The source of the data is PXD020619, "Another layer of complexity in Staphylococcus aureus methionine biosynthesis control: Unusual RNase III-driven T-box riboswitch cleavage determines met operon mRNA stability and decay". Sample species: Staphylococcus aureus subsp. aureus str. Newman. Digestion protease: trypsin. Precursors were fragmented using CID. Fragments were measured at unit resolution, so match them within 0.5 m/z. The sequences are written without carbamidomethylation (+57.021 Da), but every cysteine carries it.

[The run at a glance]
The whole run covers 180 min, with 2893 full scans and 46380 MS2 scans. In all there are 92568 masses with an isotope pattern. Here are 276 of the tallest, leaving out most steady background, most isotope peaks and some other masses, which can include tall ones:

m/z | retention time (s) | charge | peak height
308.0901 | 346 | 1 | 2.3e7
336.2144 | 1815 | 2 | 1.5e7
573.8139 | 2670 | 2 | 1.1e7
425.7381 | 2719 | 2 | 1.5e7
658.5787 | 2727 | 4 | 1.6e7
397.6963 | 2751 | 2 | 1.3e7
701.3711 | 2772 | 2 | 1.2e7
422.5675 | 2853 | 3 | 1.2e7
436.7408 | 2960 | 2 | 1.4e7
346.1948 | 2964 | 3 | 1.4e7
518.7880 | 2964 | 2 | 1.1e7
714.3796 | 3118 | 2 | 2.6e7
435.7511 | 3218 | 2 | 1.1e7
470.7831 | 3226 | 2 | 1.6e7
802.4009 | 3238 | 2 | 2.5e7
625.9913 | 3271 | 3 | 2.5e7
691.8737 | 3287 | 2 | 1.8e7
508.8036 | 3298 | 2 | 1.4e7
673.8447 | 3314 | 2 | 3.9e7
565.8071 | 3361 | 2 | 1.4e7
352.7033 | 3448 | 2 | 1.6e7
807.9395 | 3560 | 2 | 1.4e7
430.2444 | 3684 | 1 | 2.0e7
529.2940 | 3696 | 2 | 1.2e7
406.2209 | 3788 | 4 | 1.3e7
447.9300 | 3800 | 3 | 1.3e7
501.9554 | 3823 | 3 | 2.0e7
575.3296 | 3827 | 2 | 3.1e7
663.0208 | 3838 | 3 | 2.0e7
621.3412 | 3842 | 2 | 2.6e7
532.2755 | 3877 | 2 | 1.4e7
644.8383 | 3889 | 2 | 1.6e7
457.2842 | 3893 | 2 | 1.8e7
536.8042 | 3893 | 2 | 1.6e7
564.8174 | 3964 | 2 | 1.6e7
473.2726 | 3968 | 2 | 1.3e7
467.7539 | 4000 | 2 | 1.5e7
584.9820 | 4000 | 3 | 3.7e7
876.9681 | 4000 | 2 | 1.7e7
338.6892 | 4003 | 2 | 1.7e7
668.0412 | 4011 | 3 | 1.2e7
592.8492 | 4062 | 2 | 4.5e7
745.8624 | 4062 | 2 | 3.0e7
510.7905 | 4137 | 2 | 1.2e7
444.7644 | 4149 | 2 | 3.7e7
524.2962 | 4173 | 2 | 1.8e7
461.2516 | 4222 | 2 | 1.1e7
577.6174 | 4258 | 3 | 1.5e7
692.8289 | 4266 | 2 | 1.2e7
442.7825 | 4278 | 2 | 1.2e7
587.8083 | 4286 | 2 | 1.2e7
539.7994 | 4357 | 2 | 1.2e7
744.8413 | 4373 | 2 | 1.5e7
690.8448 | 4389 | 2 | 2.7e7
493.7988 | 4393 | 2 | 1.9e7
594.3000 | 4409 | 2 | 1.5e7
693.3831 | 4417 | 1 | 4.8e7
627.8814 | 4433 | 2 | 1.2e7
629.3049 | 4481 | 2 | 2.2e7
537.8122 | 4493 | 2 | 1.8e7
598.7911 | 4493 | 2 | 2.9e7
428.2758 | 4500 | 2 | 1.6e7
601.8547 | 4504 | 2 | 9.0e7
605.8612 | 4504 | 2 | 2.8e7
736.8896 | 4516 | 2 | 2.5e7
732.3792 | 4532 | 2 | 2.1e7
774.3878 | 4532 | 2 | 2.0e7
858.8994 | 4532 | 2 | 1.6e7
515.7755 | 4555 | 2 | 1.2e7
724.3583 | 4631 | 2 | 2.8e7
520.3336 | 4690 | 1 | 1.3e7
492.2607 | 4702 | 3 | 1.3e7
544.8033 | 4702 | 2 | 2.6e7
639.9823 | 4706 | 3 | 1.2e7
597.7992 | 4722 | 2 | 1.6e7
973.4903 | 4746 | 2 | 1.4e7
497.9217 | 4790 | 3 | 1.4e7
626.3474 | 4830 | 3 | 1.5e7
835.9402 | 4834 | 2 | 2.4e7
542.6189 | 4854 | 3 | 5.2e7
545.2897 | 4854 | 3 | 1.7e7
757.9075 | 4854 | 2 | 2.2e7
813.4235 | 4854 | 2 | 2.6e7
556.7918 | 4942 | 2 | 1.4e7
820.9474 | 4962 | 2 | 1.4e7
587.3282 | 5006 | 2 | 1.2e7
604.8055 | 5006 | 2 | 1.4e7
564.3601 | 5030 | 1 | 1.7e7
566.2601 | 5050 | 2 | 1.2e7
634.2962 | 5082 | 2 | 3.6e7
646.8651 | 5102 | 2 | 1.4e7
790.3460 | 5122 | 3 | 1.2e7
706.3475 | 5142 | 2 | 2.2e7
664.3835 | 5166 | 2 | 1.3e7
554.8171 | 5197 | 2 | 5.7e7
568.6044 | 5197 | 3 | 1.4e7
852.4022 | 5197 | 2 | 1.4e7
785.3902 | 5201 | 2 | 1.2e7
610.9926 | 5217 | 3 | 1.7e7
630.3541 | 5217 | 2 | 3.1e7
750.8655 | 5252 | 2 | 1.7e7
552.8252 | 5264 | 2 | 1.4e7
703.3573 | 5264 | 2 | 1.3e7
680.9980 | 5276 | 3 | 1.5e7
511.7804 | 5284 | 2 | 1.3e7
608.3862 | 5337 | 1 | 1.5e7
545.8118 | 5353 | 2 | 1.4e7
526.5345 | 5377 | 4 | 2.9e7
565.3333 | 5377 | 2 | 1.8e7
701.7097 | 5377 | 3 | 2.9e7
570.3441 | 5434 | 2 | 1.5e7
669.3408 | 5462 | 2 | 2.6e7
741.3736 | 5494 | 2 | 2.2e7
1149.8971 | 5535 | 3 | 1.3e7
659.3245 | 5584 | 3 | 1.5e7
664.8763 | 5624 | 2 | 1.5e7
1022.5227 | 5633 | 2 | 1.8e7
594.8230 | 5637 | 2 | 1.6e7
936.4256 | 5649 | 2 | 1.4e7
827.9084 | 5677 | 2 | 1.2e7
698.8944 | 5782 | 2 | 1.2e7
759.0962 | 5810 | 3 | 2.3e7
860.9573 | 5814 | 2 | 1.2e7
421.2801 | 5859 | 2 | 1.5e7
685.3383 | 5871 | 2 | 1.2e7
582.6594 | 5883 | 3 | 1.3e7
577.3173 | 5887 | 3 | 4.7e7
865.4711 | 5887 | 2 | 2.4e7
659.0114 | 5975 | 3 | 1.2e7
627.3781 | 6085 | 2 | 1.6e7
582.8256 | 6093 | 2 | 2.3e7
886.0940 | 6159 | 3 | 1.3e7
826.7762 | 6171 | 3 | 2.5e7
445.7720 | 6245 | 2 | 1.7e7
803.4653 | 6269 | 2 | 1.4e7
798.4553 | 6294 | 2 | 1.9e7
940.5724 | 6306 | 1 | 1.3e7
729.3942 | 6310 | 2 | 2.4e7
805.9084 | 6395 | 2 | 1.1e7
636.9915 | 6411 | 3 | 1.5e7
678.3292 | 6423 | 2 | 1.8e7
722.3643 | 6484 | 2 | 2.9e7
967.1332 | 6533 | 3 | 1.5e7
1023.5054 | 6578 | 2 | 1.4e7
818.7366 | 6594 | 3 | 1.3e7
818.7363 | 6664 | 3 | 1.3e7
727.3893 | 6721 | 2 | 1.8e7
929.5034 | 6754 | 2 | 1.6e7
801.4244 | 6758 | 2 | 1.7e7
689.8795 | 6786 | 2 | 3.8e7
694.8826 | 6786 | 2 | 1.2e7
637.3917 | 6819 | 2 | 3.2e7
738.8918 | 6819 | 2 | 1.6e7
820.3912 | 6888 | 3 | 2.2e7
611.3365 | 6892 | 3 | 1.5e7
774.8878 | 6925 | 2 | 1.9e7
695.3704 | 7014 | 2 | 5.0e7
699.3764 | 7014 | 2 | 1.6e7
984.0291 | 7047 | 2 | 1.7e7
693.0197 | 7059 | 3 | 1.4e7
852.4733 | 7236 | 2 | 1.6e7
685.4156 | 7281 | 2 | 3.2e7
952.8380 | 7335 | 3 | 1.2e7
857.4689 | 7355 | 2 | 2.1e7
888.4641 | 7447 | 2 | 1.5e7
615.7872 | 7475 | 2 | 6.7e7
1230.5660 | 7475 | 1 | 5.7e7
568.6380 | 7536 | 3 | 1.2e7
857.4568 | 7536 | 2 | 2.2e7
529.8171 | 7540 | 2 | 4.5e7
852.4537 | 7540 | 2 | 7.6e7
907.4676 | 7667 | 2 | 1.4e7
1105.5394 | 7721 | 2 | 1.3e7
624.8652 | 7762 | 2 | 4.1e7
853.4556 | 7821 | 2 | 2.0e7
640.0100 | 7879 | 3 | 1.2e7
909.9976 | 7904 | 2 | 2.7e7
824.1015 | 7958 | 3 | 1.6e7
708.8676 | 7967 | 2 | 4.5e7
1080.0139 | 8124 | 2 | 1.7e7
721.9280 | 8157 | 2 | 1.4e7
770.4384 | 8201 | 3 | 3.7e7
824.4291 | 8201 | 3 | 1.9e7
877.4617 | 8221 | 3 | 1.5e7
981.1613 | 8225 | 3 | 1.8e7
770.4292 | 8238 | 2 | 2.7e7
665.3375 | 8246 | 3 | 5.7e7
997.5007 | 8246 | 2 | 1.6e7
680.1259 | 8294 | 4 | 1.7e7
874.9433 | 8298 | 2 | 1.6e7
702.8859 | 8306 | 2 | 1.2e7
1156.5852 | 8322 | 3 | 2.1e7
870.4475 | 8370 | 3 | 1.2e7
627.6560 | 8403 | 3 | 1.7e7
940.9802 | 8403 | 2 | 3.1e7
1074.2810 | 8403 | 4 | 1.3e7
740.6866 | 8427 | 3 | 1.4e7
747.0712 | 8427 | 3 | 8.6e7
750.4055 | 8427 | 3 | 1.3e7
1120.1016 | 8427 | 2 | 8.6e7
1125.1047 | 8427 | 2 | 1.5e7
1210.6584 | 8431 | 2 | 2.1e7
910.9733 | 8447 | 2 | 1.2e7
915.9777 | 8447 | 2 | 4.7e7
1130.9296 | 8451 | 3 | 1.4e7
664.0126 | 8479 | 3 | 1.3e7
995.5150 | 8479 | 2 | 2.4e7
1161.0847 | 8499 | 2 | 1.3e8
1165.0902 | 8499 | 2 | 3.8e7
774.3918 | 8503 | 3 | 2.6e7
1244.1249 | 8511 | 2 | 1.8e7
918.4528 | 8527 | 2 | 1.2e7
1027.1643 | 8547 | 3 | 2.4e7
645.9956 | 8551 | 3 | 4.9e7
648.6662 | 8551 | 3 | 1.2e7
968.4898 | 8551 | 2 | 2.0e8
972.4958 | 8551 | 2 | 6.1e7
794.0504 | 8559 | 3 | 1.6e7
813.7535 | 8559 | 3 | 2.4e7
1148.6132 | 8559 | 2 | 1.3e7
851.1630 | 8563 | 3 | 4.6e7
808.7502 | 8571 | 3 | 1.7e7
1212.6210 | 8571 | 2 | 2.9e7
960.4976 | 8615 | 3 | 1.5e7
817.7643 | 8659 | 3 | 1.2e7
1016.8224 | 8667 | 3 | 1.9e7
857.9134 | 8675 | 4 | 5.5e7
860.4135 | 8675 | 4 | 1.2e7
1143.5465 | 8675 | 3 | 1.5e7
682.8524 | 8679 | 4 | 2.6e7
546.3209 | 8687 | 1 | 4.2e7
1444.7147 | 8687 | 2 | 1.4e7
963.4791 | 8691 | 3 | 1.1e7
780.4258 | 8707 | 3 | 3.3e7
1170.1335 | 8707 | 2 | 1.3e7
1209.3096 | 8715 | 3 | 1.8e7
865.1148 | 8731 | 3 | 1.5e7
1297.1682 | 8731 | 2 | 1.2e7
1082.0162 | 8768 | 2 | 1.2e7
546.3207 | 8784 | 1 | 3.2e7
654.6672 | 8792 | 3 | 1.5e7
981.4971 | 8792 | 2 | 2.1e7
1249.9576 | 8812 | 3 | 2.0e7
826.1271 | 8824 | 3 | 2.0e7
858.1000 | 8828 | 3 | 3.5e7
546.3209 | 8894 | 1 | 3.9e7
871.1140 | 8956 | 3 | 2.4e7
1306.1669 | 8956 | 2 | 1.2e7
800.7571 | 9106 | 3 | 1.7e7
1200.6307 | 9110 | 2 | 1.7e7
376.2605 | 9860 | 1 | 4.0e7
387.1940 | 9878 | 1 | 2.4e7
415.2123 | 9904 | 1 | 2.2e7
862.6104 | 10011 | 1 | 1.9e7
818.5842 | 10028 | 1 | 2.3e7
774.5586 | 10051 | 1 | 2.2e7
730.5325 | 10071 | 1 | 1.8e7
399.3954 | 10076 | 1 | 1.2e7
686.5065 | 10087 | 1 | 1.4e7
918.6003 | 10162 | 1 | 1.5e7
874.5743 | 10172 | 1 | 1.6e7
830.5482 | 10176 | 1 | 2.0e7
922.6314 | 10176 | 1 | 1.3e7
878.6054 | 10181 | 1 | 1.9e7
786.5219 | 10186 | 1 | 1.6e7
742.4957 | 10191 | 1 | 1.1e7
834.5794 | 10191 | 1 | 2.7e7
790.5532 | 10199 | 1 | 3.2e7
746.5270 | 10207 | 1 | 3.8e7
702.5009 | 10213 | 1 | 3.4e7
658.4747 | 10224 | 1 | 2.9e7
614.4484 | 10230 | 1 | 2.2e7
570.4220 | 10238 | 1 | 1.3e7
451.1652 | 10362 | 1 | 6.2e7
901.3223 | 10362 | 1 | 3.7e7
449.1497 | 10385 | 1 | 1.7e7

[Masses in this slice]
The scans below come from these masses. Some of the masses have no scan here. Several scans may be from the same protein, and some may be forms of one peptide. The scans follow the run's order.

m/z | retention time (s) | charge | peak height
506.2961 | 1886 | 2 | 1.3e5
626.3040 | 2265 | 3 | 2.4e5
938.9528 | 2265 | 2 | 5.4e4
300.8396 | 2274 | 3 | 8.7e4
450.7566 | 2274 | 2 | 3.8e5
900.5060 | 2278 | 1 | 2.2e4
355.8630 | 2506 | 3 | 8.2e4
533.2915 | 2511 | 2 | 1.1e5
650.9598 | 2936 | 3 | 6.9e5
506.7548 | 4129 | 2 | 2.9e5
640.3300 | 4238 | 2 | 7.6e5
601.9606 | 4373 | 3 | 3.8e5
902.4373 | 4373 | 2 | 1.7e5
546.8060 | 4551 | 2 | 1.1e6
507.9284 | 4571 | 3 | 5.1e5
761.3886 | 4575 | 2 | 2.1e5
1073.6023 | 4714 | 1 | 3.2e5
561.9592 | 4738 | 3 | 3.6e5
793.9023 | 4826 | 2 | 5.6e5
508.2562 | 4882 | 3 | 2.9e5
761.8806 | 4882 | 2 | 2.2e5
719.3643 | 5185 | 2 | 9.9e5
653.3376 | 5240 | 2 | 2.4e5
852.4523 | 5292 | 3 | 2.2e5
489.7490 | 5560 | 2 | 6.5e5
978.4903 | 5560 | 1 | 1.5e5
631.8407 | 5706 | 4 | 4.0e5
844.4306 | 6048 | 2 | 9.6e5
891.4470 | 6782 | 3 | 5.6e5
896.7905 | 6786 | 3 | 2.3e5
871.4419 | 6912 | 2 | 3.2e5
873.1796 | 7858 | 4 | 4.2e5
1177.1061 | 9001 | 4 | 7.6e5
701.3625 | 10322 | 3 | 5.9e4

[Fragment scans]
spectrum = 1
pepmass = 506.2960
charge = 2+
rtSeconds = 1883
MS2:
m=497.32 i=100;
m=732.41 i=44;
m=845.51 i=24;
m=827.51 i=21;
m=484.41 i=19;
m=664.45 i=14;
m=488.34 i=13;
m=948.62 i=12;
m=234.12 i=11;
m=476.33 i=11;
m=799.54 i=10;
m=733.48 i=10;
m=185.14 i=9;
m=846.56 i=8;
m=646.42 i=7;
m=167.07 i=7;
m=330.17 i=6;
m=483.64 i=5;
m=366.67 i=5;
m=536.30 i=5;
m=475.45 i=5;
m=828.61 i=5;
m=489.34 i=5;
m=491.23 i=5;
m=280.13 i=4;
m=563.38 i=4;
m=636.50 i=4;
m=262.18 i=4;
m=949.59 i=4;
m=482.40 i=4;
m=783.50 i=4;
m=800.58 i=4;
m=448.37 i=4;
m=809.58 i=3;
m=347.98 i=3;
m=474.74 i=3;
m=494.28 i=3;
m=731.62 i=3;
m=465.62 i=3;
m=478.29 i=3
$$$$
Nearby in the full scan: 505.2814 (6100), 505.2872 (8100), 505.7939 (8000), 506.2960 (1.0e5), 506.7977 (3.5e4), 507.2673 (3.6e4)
Possible sequences: {"R[Label:13C(6)15N(4)]LPVSTYR[Label:13C(6)15N(4)]": "99%"}
From: DNA gyrase subunit A (gyrA, P20831)
Ion assignments: 185.14 is y1, 536.30 is y4, 732.41 is y6, 366.67 is y6^2, 845.51 is y7, 280.13 is b2, 476.33 is b4, 563.38 is b5, 664.45 is b6, 827.51 is b7, 167.07 is y1-18, 330.17 is y2-18, 262.18 is b2-18, 646.42 is b6-18, 809.58 is b7-18, 448.37 is a4, 636.50 is a6, 799.54 is a7, 497.32 is parent-18^2, 733.48 is y6+i, 828.61 is b7+i, 846.56 is y7+i

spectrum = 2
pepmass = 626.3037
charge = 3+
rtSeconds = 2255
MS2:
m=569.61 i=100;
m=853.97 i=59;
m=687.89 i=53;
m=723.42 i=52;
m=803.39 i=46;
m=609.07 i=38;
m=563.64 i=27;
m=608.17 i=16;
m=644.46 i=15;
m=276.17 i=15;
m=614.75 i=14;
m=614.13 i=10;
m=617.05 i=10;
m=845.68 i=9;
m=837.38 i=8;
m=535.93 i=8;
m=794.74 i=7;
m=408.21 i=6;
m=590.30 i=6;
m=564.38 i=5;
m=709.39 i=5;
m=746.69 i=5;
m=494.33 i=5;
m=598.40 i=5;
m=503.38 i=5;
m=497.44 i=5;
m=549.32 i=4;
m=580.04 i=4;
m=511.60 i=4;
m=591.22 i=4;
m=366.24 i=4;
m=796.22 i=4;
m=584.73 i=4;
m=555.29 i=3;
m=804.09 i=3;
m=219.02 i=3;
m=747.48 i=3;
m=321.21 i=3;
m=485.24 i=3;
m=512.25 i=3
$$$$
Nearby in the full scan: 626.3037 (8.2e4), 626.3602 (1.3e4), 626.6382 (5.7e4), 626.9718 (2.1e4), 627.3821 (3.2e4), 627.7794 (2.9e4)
Possible sequences: {"GITCASAGNHAQGVAYTAK": "99%"}
From: L-threonine dehydratase biosynthetic IlvA (ilvA, Q99SJ1)
Ion assignments: 709.39 is y7, 837.38 is y8, 609.07 is y12^2, 644.46 is y13^2, 687.89 is y14^2, 723.42 is y15^2, 803.39 is y16^2, 853.97 is y17^2, 569.61 is y17^3, 503.38 is b5, 590.30 is b6, 584.73 is b12^2

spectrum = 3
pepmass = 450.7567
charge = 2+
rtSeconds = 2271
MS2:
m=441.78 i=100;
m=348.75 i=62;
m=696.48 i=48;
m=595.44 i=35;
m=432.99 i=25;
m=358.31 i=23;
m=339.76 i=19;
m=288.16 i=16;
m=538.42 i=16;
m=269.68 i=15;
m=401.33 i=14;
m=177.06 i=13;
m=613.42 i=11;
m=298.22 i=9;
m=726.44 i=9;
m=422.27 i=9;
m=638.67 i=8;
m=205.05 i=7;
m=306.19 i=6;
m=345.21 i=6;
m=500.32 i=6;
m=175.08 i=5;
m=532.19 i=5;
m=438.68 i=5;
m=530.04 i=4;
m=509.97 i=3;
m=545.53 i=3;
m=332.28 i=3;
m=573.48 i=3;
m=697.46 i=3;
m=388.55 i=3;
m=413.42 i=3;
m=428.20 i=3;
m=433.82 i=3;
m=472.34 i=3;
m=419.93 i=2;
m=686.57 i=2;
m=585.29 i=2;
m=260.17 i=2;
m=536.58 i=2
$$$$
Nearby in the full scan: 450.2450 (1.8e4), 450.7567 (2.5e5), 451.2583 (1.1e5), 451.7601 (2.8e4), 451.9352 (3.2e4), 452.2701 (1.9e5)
Possible sequences: {"GFTGHIIR": "99%"}
From: FeS assembly protein SufD (sufD, A0A0H3KFA1)
Ion assignments: 175.08 is y1, 401.33 is y3, 538.42 is y4, 269.68 is y4^2, 595.44 is y5, 696.48 is y6, 348.75 is y6^2, 422.27 is y7^2, 205.05 is b2, 306.19 is b3, 500.32 is b5, 613.42 is b6, 726.44 is b7, 339.76 is y6-18^2, 345.21 is b4-18, 177.06 is a2, 288.16 is b3-18 or y2, 298.22 is y5^2 or b6-18^2, 441.78 is parent-18^2, 697.46 is y6+i

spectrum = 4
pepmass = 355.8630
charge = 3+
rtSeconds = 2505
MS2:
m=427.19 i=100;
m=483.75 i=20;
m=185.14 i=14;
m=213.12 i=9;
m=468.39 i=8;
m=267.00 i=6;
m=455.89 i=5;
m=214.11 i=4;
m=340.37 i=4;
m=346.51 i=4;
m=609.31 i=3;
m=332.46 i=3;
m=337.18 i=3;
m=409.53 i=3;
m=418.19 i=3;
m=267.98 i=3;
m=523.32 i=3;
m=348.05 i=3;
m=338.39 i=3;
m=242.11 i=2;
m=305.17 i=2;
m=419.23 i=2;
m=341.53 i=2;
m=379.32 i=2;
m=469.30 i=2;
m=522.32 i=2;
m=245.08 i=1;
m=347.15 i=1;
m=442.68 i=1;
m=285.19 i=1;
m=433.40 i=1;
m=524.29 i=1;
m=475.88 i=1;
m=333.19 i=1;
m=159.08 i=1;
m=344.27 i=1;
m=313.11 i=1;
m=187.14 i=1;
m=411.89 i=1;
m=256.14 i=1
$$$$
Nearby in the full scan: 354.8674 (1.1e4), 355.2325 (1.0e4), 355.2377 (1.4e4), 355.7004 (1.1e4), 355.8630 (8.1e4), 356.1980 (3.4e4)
Possible sequences: {"VLMLSEHAR[Label:13C(6)15N(4)]": "99%"}
From: FeS assembly protein SufD (sufD, A0A0H3KFA1)
Ion assignments: 185.14 is y1, 609.31 is y5, 305.17 is y5^2, 427.19 is y7^2, 483.75 is y8^2, 213.12 is b2, 337.18 is b6^2

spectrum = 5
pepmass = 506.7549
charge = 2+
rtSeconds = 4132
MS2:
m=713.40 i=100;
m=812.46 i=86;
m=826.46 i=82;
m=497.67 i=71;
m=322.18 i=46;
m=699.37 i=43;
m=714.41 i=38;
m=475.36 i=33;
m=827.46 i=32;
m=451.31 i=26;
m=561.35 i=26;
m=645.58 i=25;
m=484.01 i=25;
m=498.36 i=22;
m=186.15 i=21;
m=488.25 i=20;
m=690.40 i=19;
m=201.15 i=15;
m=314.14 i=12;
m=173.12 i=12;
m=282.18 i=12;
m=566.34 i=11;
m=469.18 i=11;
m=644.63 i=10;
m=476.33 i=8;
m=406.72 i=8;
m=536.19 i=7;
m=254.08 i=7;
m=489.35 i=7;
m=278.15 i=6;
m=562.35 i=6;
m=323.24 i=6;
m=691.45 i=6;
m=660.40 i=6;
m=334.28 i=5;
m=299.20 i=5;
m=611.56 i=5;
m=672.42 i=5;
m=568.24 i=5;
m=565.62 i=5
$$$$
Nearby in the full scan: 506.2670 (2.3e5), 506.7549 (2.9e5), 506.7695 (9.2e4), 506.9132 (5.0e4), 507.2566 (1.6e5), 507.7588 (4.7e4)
Possible sequences: {"SLLYEEMK": "99%"}
From: L-threonine dehydratase biosynthetic IlvA (ilvA, Q99SJ1)
Ion assignments: 278.15 is y2, 536.19 is y4, 699.37 is y5, 812.46 is y6, 406.72 is y6^2, 201.15 is b2, 314.14 is b3, 173.12 is a2, 497.67 is parent-18^2

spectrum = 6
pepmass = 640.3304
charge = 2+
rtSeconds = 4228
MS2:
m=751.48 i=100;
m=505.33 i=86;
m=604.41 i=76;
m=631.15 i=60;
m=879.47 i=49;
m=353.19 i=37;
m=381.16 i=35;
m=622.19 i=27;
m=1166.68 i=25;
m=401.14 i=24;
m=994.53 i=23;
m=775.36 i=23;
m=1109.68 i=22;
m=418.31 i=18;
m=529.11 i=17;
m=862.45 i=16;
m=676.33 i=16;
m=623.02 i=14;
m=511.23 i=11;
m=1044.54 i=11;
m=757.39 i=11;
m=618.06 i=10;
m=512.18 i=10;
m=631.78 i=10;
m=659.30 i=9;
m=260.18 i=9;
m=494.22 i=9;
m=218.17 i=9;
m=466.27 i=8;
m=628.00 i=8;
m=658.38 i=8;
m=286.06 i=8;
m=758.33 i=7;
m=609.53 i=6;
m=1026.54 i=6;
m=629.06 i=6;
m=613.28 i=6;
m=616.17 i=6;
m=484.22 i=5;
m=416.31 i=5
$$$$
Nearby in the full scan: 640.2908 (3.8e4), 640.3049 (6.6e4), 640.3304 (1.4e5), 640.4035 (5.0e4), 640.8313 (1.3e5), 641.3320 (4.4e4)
Possible sequences: {"LGDDQFVSTVAK": "99%"}
From: DNA gyrase subunit A (gyrA, P20831)
Ion assignments: 218.17 is y2, 418.31 is y4, 505.33 is y5, 604.41 is y6, 751.48 is y7, 879.47 is y8, 994.53 is y9, 1109.68 is y10, 1166.68 is y11, 286.06 is b3, 401.14 is b4, 676.33 is b6, 775.36 is b7, 862.45 is b8, 511.23 is b5-18, 658.38 is b6-18, 659.30 is b6-17, 757.39 is b7-18, 1044.54 is b10-18, 631.15 is parent-18^2

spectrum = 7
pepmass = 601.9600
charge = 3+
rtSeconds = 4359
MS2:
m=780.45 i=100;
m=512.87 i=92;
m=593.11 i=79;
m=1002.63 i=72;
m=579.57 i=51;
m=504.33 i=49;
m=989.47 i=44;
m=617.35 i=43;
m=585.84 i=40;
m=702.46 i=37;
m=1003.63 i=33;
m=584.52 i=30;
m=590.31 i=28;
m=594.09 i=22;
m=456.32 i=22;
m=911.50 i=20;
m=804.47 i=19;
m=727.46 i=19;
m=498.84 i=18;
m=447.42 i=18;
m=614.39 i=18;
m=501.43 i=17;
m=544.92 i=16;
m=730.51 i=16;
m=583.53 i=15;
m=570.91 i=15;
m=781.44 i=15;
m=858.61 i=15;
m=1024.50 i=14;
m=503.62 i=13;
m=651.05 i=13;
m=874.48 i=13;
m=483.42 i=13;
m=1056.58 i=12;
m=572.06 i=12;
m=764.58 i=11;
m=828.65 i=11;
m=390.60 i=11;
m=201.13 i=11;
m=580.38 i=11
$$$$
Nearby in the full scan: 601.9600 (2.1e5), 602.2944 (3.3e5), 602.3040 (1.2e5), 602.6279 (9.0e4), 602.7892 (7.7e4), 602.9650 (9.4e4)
Possible sequences: {"VNHFDPSNIYINENK": "90%"}
From: L-threonine dehydratase biosynthetic IlvA (ilvA, Q99SJ1)
Ion assignments: 504.33 is y4, 617.35 is y5, 780.45 is y6, 727.46 is y12^2, 911.50 is b8, 456.32 is b8^2, 1024.50 is b9, 512.87 is b9^2, 651.05 is b11^2, 447.42 is y7^2 or b8-18^2, 781.44 is y6+i

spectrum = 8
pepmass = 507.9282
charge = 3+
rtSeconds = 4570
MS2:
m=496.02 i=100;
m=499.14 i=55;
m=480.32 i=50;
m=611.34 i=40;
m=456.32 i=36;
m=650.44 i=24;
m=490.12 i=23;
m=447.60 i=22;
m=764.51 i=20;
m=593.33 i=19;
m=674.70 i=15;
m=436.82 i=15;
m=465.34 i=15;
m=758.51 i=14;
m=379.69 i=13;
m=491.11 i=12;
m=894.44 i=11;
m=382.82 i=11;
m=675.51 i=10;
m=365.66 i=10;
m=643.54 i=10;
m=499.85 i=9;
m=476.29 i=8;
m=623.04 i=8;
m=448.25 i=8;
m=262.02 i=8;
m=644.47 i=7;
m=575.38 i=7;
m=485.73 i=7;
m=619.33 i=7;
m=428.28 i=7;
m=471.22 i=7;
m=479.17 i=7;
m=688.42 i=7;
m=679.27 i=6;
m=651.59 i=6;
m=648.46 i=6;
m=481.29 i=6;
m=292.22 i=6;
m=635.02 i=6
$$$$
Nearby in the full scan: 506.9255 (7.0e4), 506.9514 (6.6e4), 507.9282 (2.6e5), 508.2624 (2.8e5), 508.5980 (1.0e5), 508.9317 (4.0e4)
Possible sequences: {"EHASSVFNGIGYIK": "90%"}
From: FeS assembly protein SufD (sufD, A0A0H3KFA1)
Ion assignments: 480.32 is y4, 650.44 is y6, 764.51 is y7, 382.82 is y7^2, 456.32 is y8^2, 611.34 is b6, 758.51 is b7, 379.69 is b7^2, 436.82 is b8^2, 465.34 is b9^2, 575.38 is y5-18, 619.33 is y12-18^2, 593.33 is y5 or b6-18, 481.29 is y4+i, 651.59 is y6+i

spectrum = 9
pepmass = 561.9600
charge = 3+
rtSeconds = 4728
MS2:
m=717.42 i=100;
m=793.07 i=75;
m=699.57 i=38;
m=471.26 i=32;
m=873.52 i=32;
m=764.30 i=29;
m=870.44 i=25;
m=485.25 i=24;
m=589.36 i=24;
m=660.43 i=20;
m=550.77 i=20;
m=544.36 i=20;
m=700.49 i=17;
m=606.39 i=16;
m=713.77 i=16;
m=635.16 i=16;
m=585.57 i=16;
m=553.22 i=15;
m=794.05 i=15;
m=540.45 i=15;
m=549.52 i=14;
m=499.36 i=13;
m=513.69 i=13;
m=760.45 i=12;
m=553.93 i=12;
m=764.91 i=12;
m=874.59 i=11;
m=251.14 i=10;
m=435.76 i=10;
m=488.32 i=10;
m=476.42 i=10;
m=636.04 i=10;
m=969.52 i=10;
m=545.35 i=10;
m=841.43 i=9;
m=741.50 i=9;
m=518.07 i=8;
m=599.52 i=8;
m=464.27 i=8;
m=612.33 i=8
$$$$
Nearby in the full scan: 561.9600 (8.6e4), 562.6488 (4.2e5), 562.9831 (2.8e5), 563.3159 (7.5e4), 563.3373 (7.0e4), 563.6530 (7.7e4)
Possible sequences: unidentified

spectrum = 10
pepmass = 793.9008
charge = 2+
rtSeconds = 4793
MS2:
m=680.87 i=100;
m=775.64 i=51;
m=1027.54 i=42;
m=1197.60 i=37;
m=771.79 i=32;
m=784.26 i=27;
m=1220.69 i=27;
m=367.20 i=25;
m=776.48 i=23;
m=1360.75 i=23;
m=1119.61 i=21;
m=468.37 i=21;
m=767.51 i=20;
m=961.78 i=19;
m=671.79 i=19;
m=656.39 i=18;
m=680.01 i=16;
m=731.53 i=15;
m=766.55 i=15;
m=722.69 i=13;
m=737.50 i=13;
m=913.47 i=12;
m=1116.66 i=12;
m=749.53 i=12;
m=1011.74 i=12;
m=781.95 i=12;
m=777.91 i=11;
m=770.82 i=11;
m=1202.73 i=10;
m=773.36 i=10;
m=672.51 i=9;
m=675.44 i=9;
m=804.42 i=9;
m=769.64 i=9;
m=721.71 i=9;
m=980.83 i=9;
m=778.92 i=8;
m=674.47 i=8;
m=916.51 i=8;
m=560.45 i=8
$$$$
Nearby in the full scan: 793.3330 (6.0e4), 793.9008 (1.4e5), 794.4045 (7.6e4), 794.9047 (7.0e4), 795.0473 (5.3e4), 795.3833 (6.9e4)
Possible sequences: {"ILYGLNEQGMTPDK[Label:13C(6)15N(2)]": "99%"}
From: DNA gyrase subunit A (gyrA, P20831)
Ion assignments: 367.20 is y3, 468.37 is y4, 913.47 is y8, 1027.54 is y9, 1197.60 is y11, 1360.75 is y12, 680.87 is y12^2, 737.50 is y13^2, 560.45 is b5, 674.47 is b6, 1119.61 is b10, 1220.69 is b11, 1202.73 is b11-18, 656.39 is y6 or b6-18

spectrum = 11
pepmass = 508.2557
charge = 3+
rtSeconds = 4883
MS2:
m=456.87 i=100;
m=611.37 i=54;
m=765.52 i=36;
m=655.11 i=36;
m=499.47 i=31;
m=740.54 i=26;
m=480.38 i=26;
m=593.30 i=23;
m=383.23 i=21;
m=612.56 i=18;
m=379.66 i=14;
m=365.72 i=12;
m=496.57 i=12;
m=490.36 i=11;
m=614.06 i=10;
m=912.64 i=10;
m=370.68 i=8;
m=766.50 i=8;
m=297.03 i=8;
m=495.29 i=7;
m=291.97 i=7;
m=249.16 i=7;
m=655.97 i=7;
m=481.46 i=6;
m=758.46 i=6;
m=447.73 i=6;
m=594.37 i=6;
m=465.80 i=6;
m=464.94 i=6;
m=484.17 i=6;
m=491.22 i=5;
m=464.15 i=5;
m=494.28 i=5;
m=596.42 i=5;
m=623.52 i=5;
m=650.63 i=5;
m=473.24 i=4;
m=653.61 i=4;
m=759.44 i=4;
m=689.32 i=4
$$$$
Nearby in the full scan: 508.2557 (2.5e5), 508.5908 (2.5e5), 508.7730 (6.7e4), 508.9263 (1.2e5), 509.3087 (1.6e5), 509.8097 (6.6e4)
Compared with scan 8, the neutral mass is about 0.98 Da heavier. Recurring here: scan 8's b6, b7, b7^2, b9^2, y4 and y7^2.
Possible sequences: {"EHASSVFN[Deamidated]GIGYIK": "90%"}
From: FeS assembly protein SufD (sufD, A0A0H3KFA1)
Ion assignments: 480.38 is y4, 765.52 is y7, 383.23 is y7^2, 912.64 is y8, 456.87 is y8^2, 611.37 is b6, 758.46 is b7, 379.66 is b7^2, 465.80 is b9^2, 249.16 is b2-18, 494.28 is b5-18, 481.46 is y4+i, 612.56 is b6+i, 766.50 is y7+i

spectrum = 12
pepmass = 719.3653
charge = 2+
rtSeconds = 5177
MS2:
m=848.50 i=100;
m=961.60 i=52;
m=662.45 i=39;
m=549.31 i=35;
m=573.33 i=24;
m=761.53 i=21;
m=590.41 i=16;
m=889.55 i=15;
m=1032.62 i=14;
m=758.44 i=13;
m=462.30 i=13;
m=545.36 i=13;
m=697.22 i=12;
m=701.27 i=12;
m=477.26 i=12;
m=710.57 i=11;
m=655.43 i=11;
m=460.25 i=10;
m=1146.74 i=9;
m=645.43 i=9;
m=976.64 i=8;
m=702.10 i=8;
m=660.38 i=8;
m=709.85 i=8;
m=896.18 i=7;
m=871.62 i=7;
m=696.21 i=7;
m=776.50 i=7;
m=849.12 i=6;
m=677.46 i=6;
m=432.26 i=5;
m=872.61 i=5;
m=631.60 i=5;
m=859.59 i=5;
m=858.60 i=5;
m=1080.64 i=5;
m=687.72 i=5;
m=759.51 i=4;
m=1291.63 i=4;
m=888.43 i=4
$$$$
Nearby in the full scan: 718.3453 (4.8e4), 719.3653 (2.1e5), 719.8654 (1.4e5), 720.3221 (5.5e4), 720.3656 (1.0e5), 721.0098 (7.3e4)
Possible sequences: {"GAYNAISVLSDEAK": "99%"}
From: L-threonine dehydratase biosynthetic IlvA (ilvA, Q99SJ1)
Ion assignments: 462.30 is y4, 549.31 is y5, 662.45 is y6, 761.53 is y7, 848.50 is y8, 961.60 is y9, 1032.62 is y10, 1146.74 is y11, 655.43 is y12^2, 477.26 is b5, 590.41 is b6, 677.46 is b7, 776.50 is b8, 889.55 is b9, 976.64 is b10, 645.43 is y6-17, 460.25 is b5-17, 573.33 is b6-17, 660.38 is b7-17, 758.44 is b8-18, 871.62 is b9-18, 710.57 is parent-18^2

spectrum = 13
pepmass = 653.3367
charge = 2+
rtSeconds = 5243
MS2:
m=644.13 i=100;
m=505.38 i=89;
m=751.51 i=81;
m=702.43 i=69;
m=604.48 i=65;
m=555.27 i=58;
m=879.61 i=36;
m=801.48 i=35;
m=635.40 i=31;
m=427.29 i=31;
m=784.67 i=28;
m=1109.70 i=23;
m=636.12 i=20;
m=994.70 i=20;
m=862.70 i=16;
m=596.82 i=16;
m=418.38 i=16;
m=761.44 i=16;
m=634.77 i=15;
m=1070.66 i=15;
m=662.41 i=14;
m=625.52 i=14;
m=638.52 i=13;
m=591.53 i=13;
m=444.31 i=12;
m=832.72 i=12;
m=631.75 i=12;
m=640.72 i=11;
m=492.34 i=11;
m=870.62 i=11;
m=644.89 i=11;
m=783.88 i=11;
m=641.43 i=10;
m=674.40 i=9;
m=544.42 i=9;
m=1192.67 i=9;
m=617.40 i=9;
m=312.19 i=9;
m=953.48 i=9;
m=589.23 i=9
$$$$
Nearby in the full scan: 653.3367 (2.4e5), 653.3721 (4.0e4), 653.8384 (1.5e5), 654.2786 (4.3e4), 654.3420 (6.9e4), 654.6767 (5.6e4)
Possible sequences: no confident match

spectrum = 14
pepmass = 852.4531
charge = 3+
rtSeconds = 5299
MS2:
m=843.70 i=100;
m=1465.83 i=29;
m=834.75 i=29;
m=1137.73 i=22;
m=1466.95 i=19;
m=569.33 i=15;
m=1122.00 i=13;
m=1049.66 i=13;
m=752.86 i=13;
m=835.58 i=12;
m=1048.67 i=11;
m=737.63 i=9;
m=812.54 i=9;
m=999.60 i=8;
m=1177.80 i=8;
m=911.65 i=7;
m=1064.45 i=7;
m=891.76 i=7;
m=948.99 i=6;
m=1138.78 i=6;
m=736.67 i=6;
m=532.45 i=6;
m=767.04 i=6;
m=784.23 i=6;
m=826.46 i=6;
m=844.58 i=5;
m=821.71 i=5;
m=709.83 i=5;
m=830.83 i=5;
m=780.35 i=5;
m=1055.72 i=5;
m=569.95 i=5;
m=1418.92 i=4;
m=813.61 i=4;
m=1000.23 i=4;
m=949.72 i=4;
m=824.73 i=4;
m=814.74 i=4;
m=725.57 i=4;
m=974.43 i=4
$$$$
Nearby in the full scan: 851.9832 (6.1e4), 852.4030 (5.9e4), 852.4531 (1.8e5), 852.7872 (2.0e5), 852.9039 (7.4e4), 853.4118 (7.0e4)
Possible sequences: unassigned

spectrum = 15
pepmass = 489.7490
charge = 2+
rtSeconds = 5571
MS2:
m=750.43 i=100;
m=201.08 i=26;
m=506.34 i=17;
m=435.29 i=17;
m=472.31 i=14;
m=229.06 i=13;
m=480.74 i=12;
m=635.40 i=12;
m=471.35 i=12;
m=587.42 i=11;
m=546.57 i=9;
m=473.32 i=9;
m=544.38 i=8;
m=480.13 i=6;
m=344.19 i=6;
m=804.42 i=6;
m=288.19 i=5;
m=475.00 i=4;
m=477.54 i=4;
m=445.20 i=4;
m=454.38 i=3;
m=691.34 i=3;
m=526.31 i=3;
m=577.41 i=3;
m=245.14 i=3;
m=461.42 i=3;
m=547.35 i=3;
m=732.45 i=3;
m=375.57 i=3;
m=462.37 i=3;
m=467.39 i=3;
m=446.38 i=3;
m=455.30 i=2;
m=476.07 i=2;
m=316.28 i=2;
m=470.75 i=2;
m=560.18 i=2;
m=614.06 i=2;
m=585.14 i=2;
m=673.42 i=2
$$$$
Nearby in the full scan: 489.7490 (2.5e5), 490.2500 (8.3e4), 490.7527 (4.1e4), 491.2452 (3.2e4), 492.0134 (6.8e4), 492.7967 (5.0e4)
Possible sequences: {"DIDEAFLR": "99%"}
From: L-threonine dehydratase biosynthetic IlvA (ilvA, Q99SJ1)
Ion assignments: 288.19 is y2, 435.29 is y3, 506.34 is y4, 635.40 is y5, 750.43 is y6, 229.06 is b2, 344.19 is b3, 544.38 is b5, 691.34 is b6, 804.42 is b7, 732.45 is y6-18, 526.31 is b5-18, 673.42 is b6-18, 201.08 is a2, 316.28 is a3, 445.20 is a4, 480.74 is parent-18^2

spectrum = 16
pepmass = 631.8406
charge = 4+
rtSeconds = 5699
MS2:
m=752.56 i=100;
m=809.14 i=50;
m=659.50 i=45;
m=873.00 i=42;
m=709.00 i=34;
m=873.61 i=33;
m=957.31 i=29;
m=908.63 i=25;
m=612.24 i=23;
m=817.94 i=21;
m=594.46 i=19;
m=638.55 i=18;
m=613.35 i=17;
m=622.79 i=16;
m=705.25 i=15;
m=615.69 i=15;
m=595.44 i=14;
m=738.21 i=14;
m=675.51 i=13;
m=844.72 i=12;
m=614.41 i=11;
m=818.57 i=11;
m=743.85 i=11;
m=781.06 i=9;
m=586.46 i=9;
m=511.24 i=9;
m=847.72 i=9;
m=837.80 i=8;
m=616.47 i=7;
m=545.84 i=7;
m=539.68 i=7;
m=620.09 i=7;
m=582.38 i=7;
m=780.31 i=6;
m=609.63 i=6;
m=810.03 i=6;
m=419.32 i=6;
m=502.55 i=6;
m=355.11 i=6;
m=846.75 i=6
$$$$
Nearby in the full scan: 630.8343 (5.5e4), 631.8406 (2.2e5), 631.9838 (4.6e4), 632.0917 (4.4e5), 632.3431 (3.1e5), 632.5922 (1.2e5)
Possible sequences: {"QAIVAEPAGALSVSALENYKDHIK": "90%"}
From: a variant or close relative of L-threonine dehydratase biosynthetic IlvA (ilvA, Q99SJ1)
Ion assignments: 615.69 is y10^2, 659.50 is y11^2, 709.00 is y12^2, 752.56 is y13^2, 809.14 is y14^2, 539.68 is y14^3, 844.72 is y15^2, 873.00 is y16^2, 582.38 is y16^3, 908.63 is y17^2, 957.31 is y18^2, 705.25 is y20^3, 738.21 is y21^3, 612.24 is b6, 780.31 is b8, 545.84 is b12-18^2

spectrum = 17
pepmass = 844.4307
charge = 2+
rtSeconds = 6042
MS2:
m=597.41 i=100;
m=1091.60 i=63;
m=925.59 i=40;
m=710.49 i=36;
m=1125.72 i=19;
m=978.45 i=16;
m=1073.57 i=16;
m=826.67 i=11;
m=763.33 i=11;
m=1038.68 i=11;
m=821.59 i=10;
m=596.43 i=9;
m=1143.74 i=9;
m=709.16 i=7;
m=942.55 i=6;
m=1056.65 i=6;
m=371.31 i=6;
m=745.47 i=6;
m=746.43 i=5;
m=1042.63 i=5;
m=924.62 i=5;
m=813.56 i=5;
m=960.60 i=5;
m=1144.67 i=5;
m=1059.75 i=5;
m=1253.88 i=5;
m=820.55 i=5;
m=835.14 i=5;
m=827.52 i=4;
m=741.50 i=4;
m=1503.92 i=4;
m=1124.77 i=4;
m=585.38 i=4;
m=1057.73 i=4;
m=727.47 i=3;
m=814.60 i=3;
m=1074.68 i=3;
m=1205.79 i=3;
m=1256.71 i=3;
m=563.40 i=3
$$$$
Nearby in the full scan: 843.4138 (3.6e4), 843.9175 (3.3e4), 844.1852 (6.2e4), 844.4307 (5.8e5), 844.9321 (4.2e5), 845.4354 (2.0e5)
Possible sequences: {"GDVYQSLSQLPESVR[Label:13C(6)15N(4)]": "99%"}
From: FeS assembly protein SufD (sufD, A0A0H3KFA1)
Ion assignments: 371.31 is y3, 597.41 is y5, 710.49 is y6, 925.59 is y8, 1038.68 is y9, 1125.72 is y10, 1253.88 is y11, 709.16 is y12^2, 763.33 is b7, 978.45 is b9, 1091.60 is b10, 1503.92 is b14, 820.55 is y7-18, 821.59 is y7-17, 745.47 is b7-18, 960.60 is b9-18, 1073.57 is b10-18

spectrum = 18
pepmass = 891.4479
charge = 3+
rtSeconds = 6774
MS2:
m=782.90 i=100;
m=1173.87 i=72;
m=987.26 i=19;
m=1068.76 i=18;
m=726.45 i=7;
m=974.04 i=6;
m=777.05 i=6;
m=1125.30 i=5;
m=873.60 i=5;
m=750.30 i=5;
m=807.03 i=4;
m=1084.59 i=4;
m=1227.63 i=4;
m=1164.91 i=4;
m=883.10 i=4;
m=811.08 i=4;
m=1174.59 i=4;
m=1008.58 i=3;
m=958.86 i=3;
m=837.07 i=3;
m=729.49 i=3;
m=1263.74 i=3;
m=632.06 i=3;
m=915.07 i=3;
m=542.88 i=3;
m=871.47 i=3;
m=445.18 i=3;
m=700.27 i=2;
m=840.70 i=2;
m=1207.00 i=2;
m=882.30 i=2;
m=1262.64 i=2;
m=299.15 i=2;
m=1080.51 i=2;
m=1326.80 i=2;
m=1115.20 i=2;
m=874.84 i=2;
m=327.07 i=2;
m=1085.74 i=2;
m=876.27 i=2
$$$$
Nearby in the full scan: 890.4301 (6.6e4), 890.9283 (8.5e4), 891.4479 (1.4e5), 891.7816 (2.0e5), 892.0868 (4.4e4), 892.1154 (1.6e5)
Possible sequences: {"YYPIYGSSELGKDDPFNPAIALNK": "99%"}
From: Protein DltD (dltD, A0A0H3K6Z5)
Ion assignments: 445.18 is y4, 726.45 is y7, 1084.59 is y10, 542.88 is y10^2, 807.03 is y15^2, 871.47 is y16^2, 915.07 is y17^2, 987.26 is y19^2, 1068.76 is y20^2, 1125.30 is y21^2, 1173.87 is y22^2, 782.90 is y22^3, 327.07 is b2, 700.27 is b5, 974.04 is b17^2, 1263.74 is b23^2, 299.15 is a2, 1085.74 is y10+i

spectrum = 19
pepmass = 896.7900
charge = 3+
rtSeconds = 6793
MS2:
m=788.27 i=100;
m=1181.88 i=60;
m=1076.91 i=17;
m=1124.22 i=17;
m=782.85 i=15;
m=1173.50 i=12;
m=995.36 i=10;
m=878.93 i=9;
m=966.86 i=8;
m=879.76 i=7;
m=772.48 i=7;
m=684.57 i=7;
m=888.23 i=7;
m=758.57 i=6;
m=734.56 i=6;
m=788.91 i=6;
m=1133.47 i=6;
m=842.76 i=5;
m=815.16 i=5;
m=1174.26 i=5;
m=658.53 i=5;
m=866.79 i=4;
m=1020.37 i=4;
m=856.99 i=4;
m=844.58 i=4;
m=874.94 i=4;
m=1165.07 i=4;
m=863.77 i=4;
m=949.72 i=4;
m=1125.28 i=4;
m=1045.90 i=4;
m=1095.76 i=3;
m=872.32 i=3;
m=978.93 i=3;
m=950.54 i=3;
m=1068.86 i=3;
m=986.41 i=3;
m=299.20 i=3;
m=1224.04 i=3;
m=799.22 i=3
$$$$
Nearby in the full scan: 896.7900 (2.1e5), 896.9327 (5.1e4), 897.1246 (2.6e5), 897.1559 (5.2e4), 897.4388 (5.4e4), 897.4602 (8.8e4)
Relative to scan 18, this peptide measures about 16.03 Da heavier. Moved by the same mass, divided by the ion's charge: scan 18's y15^2 to 815.16, y20^2 to 1076.91, y22^2 to 1181.88, y22^3 to 788.27.
Possible sequences: {"YYPIYGSSELGK[Label:13C(6)15N(2)]DDPFNPAIALNK[Label:13C(6)15N(2)]": "90%"}
From: Protein DltD (dltD, A0A0H3K6Z5)
Ion assignments: 734.56 is y7, 758.57 is y14^2, 815.16 is y15^2, 966.86 is y18^2, 1076.91 is y20^2, 1181.88 is y22^2, 788.27 is y22^3, 844.58 is b7, 1173.50 is b10, 1124.22 is y21-18^2, 299.20 is a2, 995.36 is y19^2 or y9

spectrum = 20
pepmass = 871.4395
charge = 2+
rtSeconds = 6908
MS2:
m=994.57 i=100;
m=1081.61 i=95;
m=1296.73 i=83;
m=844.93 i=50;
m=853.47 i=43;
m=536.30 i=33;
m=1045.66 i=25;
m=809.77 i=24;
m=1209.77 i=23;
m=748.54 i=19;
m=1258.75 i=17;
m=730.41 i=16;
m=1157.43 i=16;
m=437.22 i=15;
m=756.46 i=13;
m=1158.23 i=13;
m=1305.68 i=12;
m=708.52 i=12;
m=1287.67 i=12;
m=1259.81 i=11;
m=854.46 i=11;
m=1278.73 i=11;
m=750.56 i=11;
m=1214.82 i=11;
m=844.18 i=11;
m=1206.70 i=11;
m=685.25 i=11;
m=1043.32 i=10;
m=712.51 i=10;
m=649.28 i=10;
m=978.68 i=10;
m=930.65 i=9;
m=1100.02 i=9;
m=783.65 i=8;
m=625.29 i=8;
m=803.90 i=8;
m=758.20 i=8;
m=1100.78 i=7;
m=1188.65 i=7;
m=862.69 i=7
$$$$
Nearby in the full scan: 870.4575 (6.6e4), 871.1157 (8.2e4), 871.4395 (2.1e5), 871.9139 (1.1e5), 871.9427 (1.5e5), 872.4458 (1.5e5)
Possible sequences: {"ASSSISQSPFTIVFDR": "99%"}
From: Amino acid permease (NWMN_1245, A0A0H3KCK4)
Ion assignments: 437.22 is y3, 536.30 is y4, 750.56 is y6, 994.57 is y8, 1081.61 is y9, 1209.77 is y10, 1296.73 is y11, 1206.70 is b12, 1305.68 is b13, 1278.73 is y11-18, 730.41 is b8-18, 1188.65 is b12-18, 1287.67 is b13-18, 649.28 is y5 or y11^2, 862.69 is parent-18^2

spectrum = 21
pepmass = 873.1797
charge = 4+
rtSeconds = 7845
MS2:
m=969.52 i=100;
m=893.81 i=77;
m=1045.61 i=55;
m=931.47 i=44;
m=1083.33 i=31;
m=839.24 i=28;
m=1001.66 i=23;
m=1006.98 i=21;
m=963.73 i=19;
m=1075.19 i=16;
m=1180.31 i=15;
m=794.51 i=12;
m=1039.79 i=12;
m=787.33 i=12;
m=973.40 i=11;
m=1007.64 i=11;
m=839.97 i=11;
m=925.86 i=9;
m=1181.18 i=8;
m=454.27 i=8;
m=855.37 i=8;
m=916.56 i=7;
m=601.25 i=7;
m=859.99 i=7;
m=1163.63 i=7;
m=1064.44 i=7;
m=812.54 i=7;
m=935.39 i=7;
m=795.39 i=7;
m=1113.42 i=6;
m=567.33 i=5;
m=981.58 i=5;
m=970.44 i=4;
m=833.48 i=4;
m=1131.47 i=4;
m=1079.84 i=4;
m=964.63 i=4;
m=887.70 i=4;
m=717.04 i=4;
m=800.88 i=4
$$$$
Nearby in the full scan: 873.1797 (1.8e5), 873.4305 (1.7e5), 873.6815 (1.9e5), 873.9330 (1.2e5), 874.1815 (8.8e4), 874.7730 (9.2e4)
Possible sequences: {"ENIDLNIYRPLFGNGSSPDEWKDEVPSIER": "90%"}
From: DinB-like domain-containing protein (NWMN_2591, A0A0H3KAS7)
Ion assignments: 601.25 is y5, 973.40 is y17^2, 1001.66 is y18^2, 1075.19 is y19^2, 1180.31 is y21^2, 787.33 is y21^3, 839.24 is y22^3, 931.47 is y24^3, 969.52 is y25^3, 1006.98 is y26^3, 1045.61 is y27^3, 1083.33 is y28^3, 454.27 is b4-18, 567.33 is b5-18, 794.51 is b7-18, 893.81 is y23^3 or b16-18^2

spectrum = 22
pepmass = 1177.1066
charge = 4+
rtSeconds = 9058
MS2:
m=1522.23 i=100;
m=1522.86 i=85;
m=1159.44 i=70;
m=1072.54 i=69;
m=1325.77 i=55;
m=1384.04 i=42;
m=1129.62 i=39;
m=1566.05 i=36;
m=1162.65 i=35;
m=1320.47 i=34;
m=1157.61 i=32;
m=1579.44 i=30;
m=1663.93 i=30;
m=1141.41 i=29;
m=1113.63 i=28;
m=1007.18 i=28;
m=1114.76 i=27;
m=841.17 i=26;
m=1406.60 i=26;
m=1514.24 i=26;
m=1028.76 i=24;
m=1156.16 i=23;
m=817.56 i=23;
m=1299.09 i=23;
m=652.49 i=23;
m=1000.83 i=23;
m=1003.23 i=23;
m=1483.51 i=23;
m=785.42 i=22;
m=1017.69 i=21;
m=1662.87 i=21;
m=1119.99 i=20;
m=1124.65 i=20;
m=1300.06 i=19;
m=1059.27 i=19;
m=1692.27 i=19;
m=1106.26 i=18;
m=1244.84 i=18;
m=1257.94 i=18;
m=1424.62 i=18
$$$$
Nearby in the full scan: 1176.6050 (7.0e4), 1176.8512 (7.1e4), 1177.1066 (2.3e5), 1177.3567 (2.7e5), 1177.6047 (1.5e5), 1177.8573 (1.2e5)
Possible sequences: unknown

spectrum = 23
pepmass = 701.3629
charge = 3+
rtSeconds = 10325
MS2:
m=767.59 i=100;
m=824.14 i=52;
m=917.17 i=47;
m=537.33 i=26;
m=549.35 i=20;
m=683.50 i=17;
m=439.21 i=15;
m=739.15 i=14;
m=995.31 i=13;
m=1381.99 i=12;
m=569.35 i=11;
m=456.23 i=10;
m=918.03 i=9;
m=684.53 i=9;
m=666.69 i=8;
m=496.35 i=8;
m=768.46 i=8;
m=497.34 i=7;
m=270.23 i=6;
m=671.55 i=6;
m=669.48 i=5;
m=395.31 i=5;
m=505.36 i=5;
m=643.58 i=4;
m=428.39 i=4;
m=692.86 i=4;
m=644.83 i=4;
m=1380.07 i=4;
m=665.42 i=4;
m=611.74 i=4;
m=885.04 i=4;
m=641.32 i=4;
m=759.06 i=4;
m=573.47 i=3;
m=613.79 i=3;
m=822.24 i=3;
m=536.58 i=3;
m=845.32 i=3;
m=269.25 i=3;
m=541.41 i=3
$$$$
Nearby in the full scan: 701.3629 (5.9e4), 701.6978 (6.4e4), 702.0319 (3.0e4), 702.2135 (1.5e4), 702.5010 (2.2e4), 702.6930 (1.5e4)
Possible sequences: {"IGVWIGSGIGGMETFEIAHK": "90%"}
From: 3-oxoacyl-[acyl-carrier-protein] synthase 2 (fabF, Q5TKS0)
Ion assignments: 845.32 is y7, 739.15 is y14^2, 767.59 is y15^2, 824.14 is y16^2, 917.17 is y17^2, 611.74 is y17^3, 644.83 is y18^3, 995.31 is y19^2, 270.23 is b3, 456.23 is b4, 569.35 is b5, 541.41 is a5, 439.21 is y12-18^3 or b4-17

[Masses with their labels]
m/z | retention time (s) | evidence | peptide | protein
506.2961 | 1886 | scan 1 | R[Label:13C(6)15N(4)]LPVSTYR[Label:13C(6)15N(4)] | gyrA
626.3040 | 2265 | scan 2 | GITCASAGNHAQGVAYTAK | ilvA
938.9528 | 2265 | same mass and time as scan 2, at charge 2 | GITCASAGNHAQGVAYTAK | ilvA
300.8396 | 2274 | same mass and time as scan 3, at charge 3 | GFTGHIIR | sufD
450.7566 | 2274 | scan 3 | GFTGHIIR | sufD
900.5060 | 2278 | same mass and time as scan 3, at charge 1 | GFTGHIIR | sufD
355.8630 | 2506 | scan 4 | VLMLSEHAR[Label:13C(6)15N(4)] | sufD
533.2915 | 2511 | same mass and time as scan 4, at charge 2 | VLMLSEHAR[Label:13C(6)15N(4)] | sufD
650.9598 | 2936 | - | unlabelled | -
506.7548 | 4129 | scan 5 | SLLYEEMK | ilvA
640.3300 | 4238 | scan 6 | LGDDQFVSTVAK | gyrA
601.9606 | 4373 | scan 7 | VNHFDPSNIYINENK | ilvA
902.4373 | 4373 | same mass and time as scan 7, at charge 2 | VNHFDPSNIYINENK | ilvA
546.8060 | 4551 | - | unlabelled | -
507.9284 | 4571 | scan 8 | EHASSVFNGIGYIK | sufD
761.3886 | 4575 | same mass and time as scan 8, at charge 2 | EHASSVFNGIGYIK | sufD
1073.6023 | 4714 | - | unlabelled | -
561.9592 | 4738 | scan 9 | unlabelled | -
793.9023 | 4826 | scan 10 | ILYGLNEQGMTPDK[Label:13C(6)15N(2)] | gyrA
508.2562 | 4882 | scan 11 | EHASSVFN[Deamidated]GIGYIK | sufD
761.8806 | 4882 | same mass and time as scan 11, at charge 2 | EHASSVFN[Deamidated]GIGYIK | sufD
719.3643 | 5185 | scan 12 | GAYNAISVLSDEAK | ilvA
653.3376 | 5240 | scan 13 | unlabelled | -
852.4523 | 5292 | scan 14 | unlabelled | -
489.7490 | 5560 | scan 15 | DIDEAFLR | ilvA
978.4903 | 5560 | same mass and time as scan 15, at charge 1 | DIDEAFLR | ilvA
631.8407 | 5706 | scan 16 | QAIVAEPAGALSVSALENYKDHIK | a variant or close relative of ilvA
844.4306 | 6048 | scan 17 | GDVYQSLSQLPESVR[Label:13C(6)15N(4)] | sufD
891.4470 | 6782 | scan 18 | YYPIYGSSELGKDDPFNPAIALNK | dltD
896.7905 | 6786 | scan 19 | YYPIYGSSELGK[Label:13C(6)15N(2)]DDPFNPAIALNK[Label:13C(6)15N(2)] | dltD
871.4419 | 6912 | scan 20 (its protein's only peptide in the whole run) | ASSSISQSPFTIVFDR | Amino acid permease (A0A0H3KCK4) (rests on one peptide)
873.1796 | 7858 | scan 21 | ENIDLNIYRPLFGNGSSPDEWKDEVPSIER | DinB-like domain-containing protein (A0A0H3KAS7)
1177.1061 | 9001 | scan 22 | unlabelled | -
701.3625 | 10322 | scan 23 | IGVWIGSGIGGMETFEIAHK | fabF

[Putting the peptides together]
- Scans 1, 6 and 10: 3 peptides of DNA gyrase subunit A (gyrA, P20831). These scans cover residues 49-62, 519-526 and 798-809 of its 889 residues.
- Scans 2, 5, 7, 12, 15 and 16: 6 peptides of L-threonine dehydratase biosynthetic IlvA (ilvA, Q99SJ1) or of its close relatives.
- Scans 3, 4, 8, 11 and 17: 4 peptides of FeS assembly protein SufD (sufD, A0A0H3KFA1). These scans cover residues 65-79, 239-246, 322-335 and 349-357 of its 435 residues.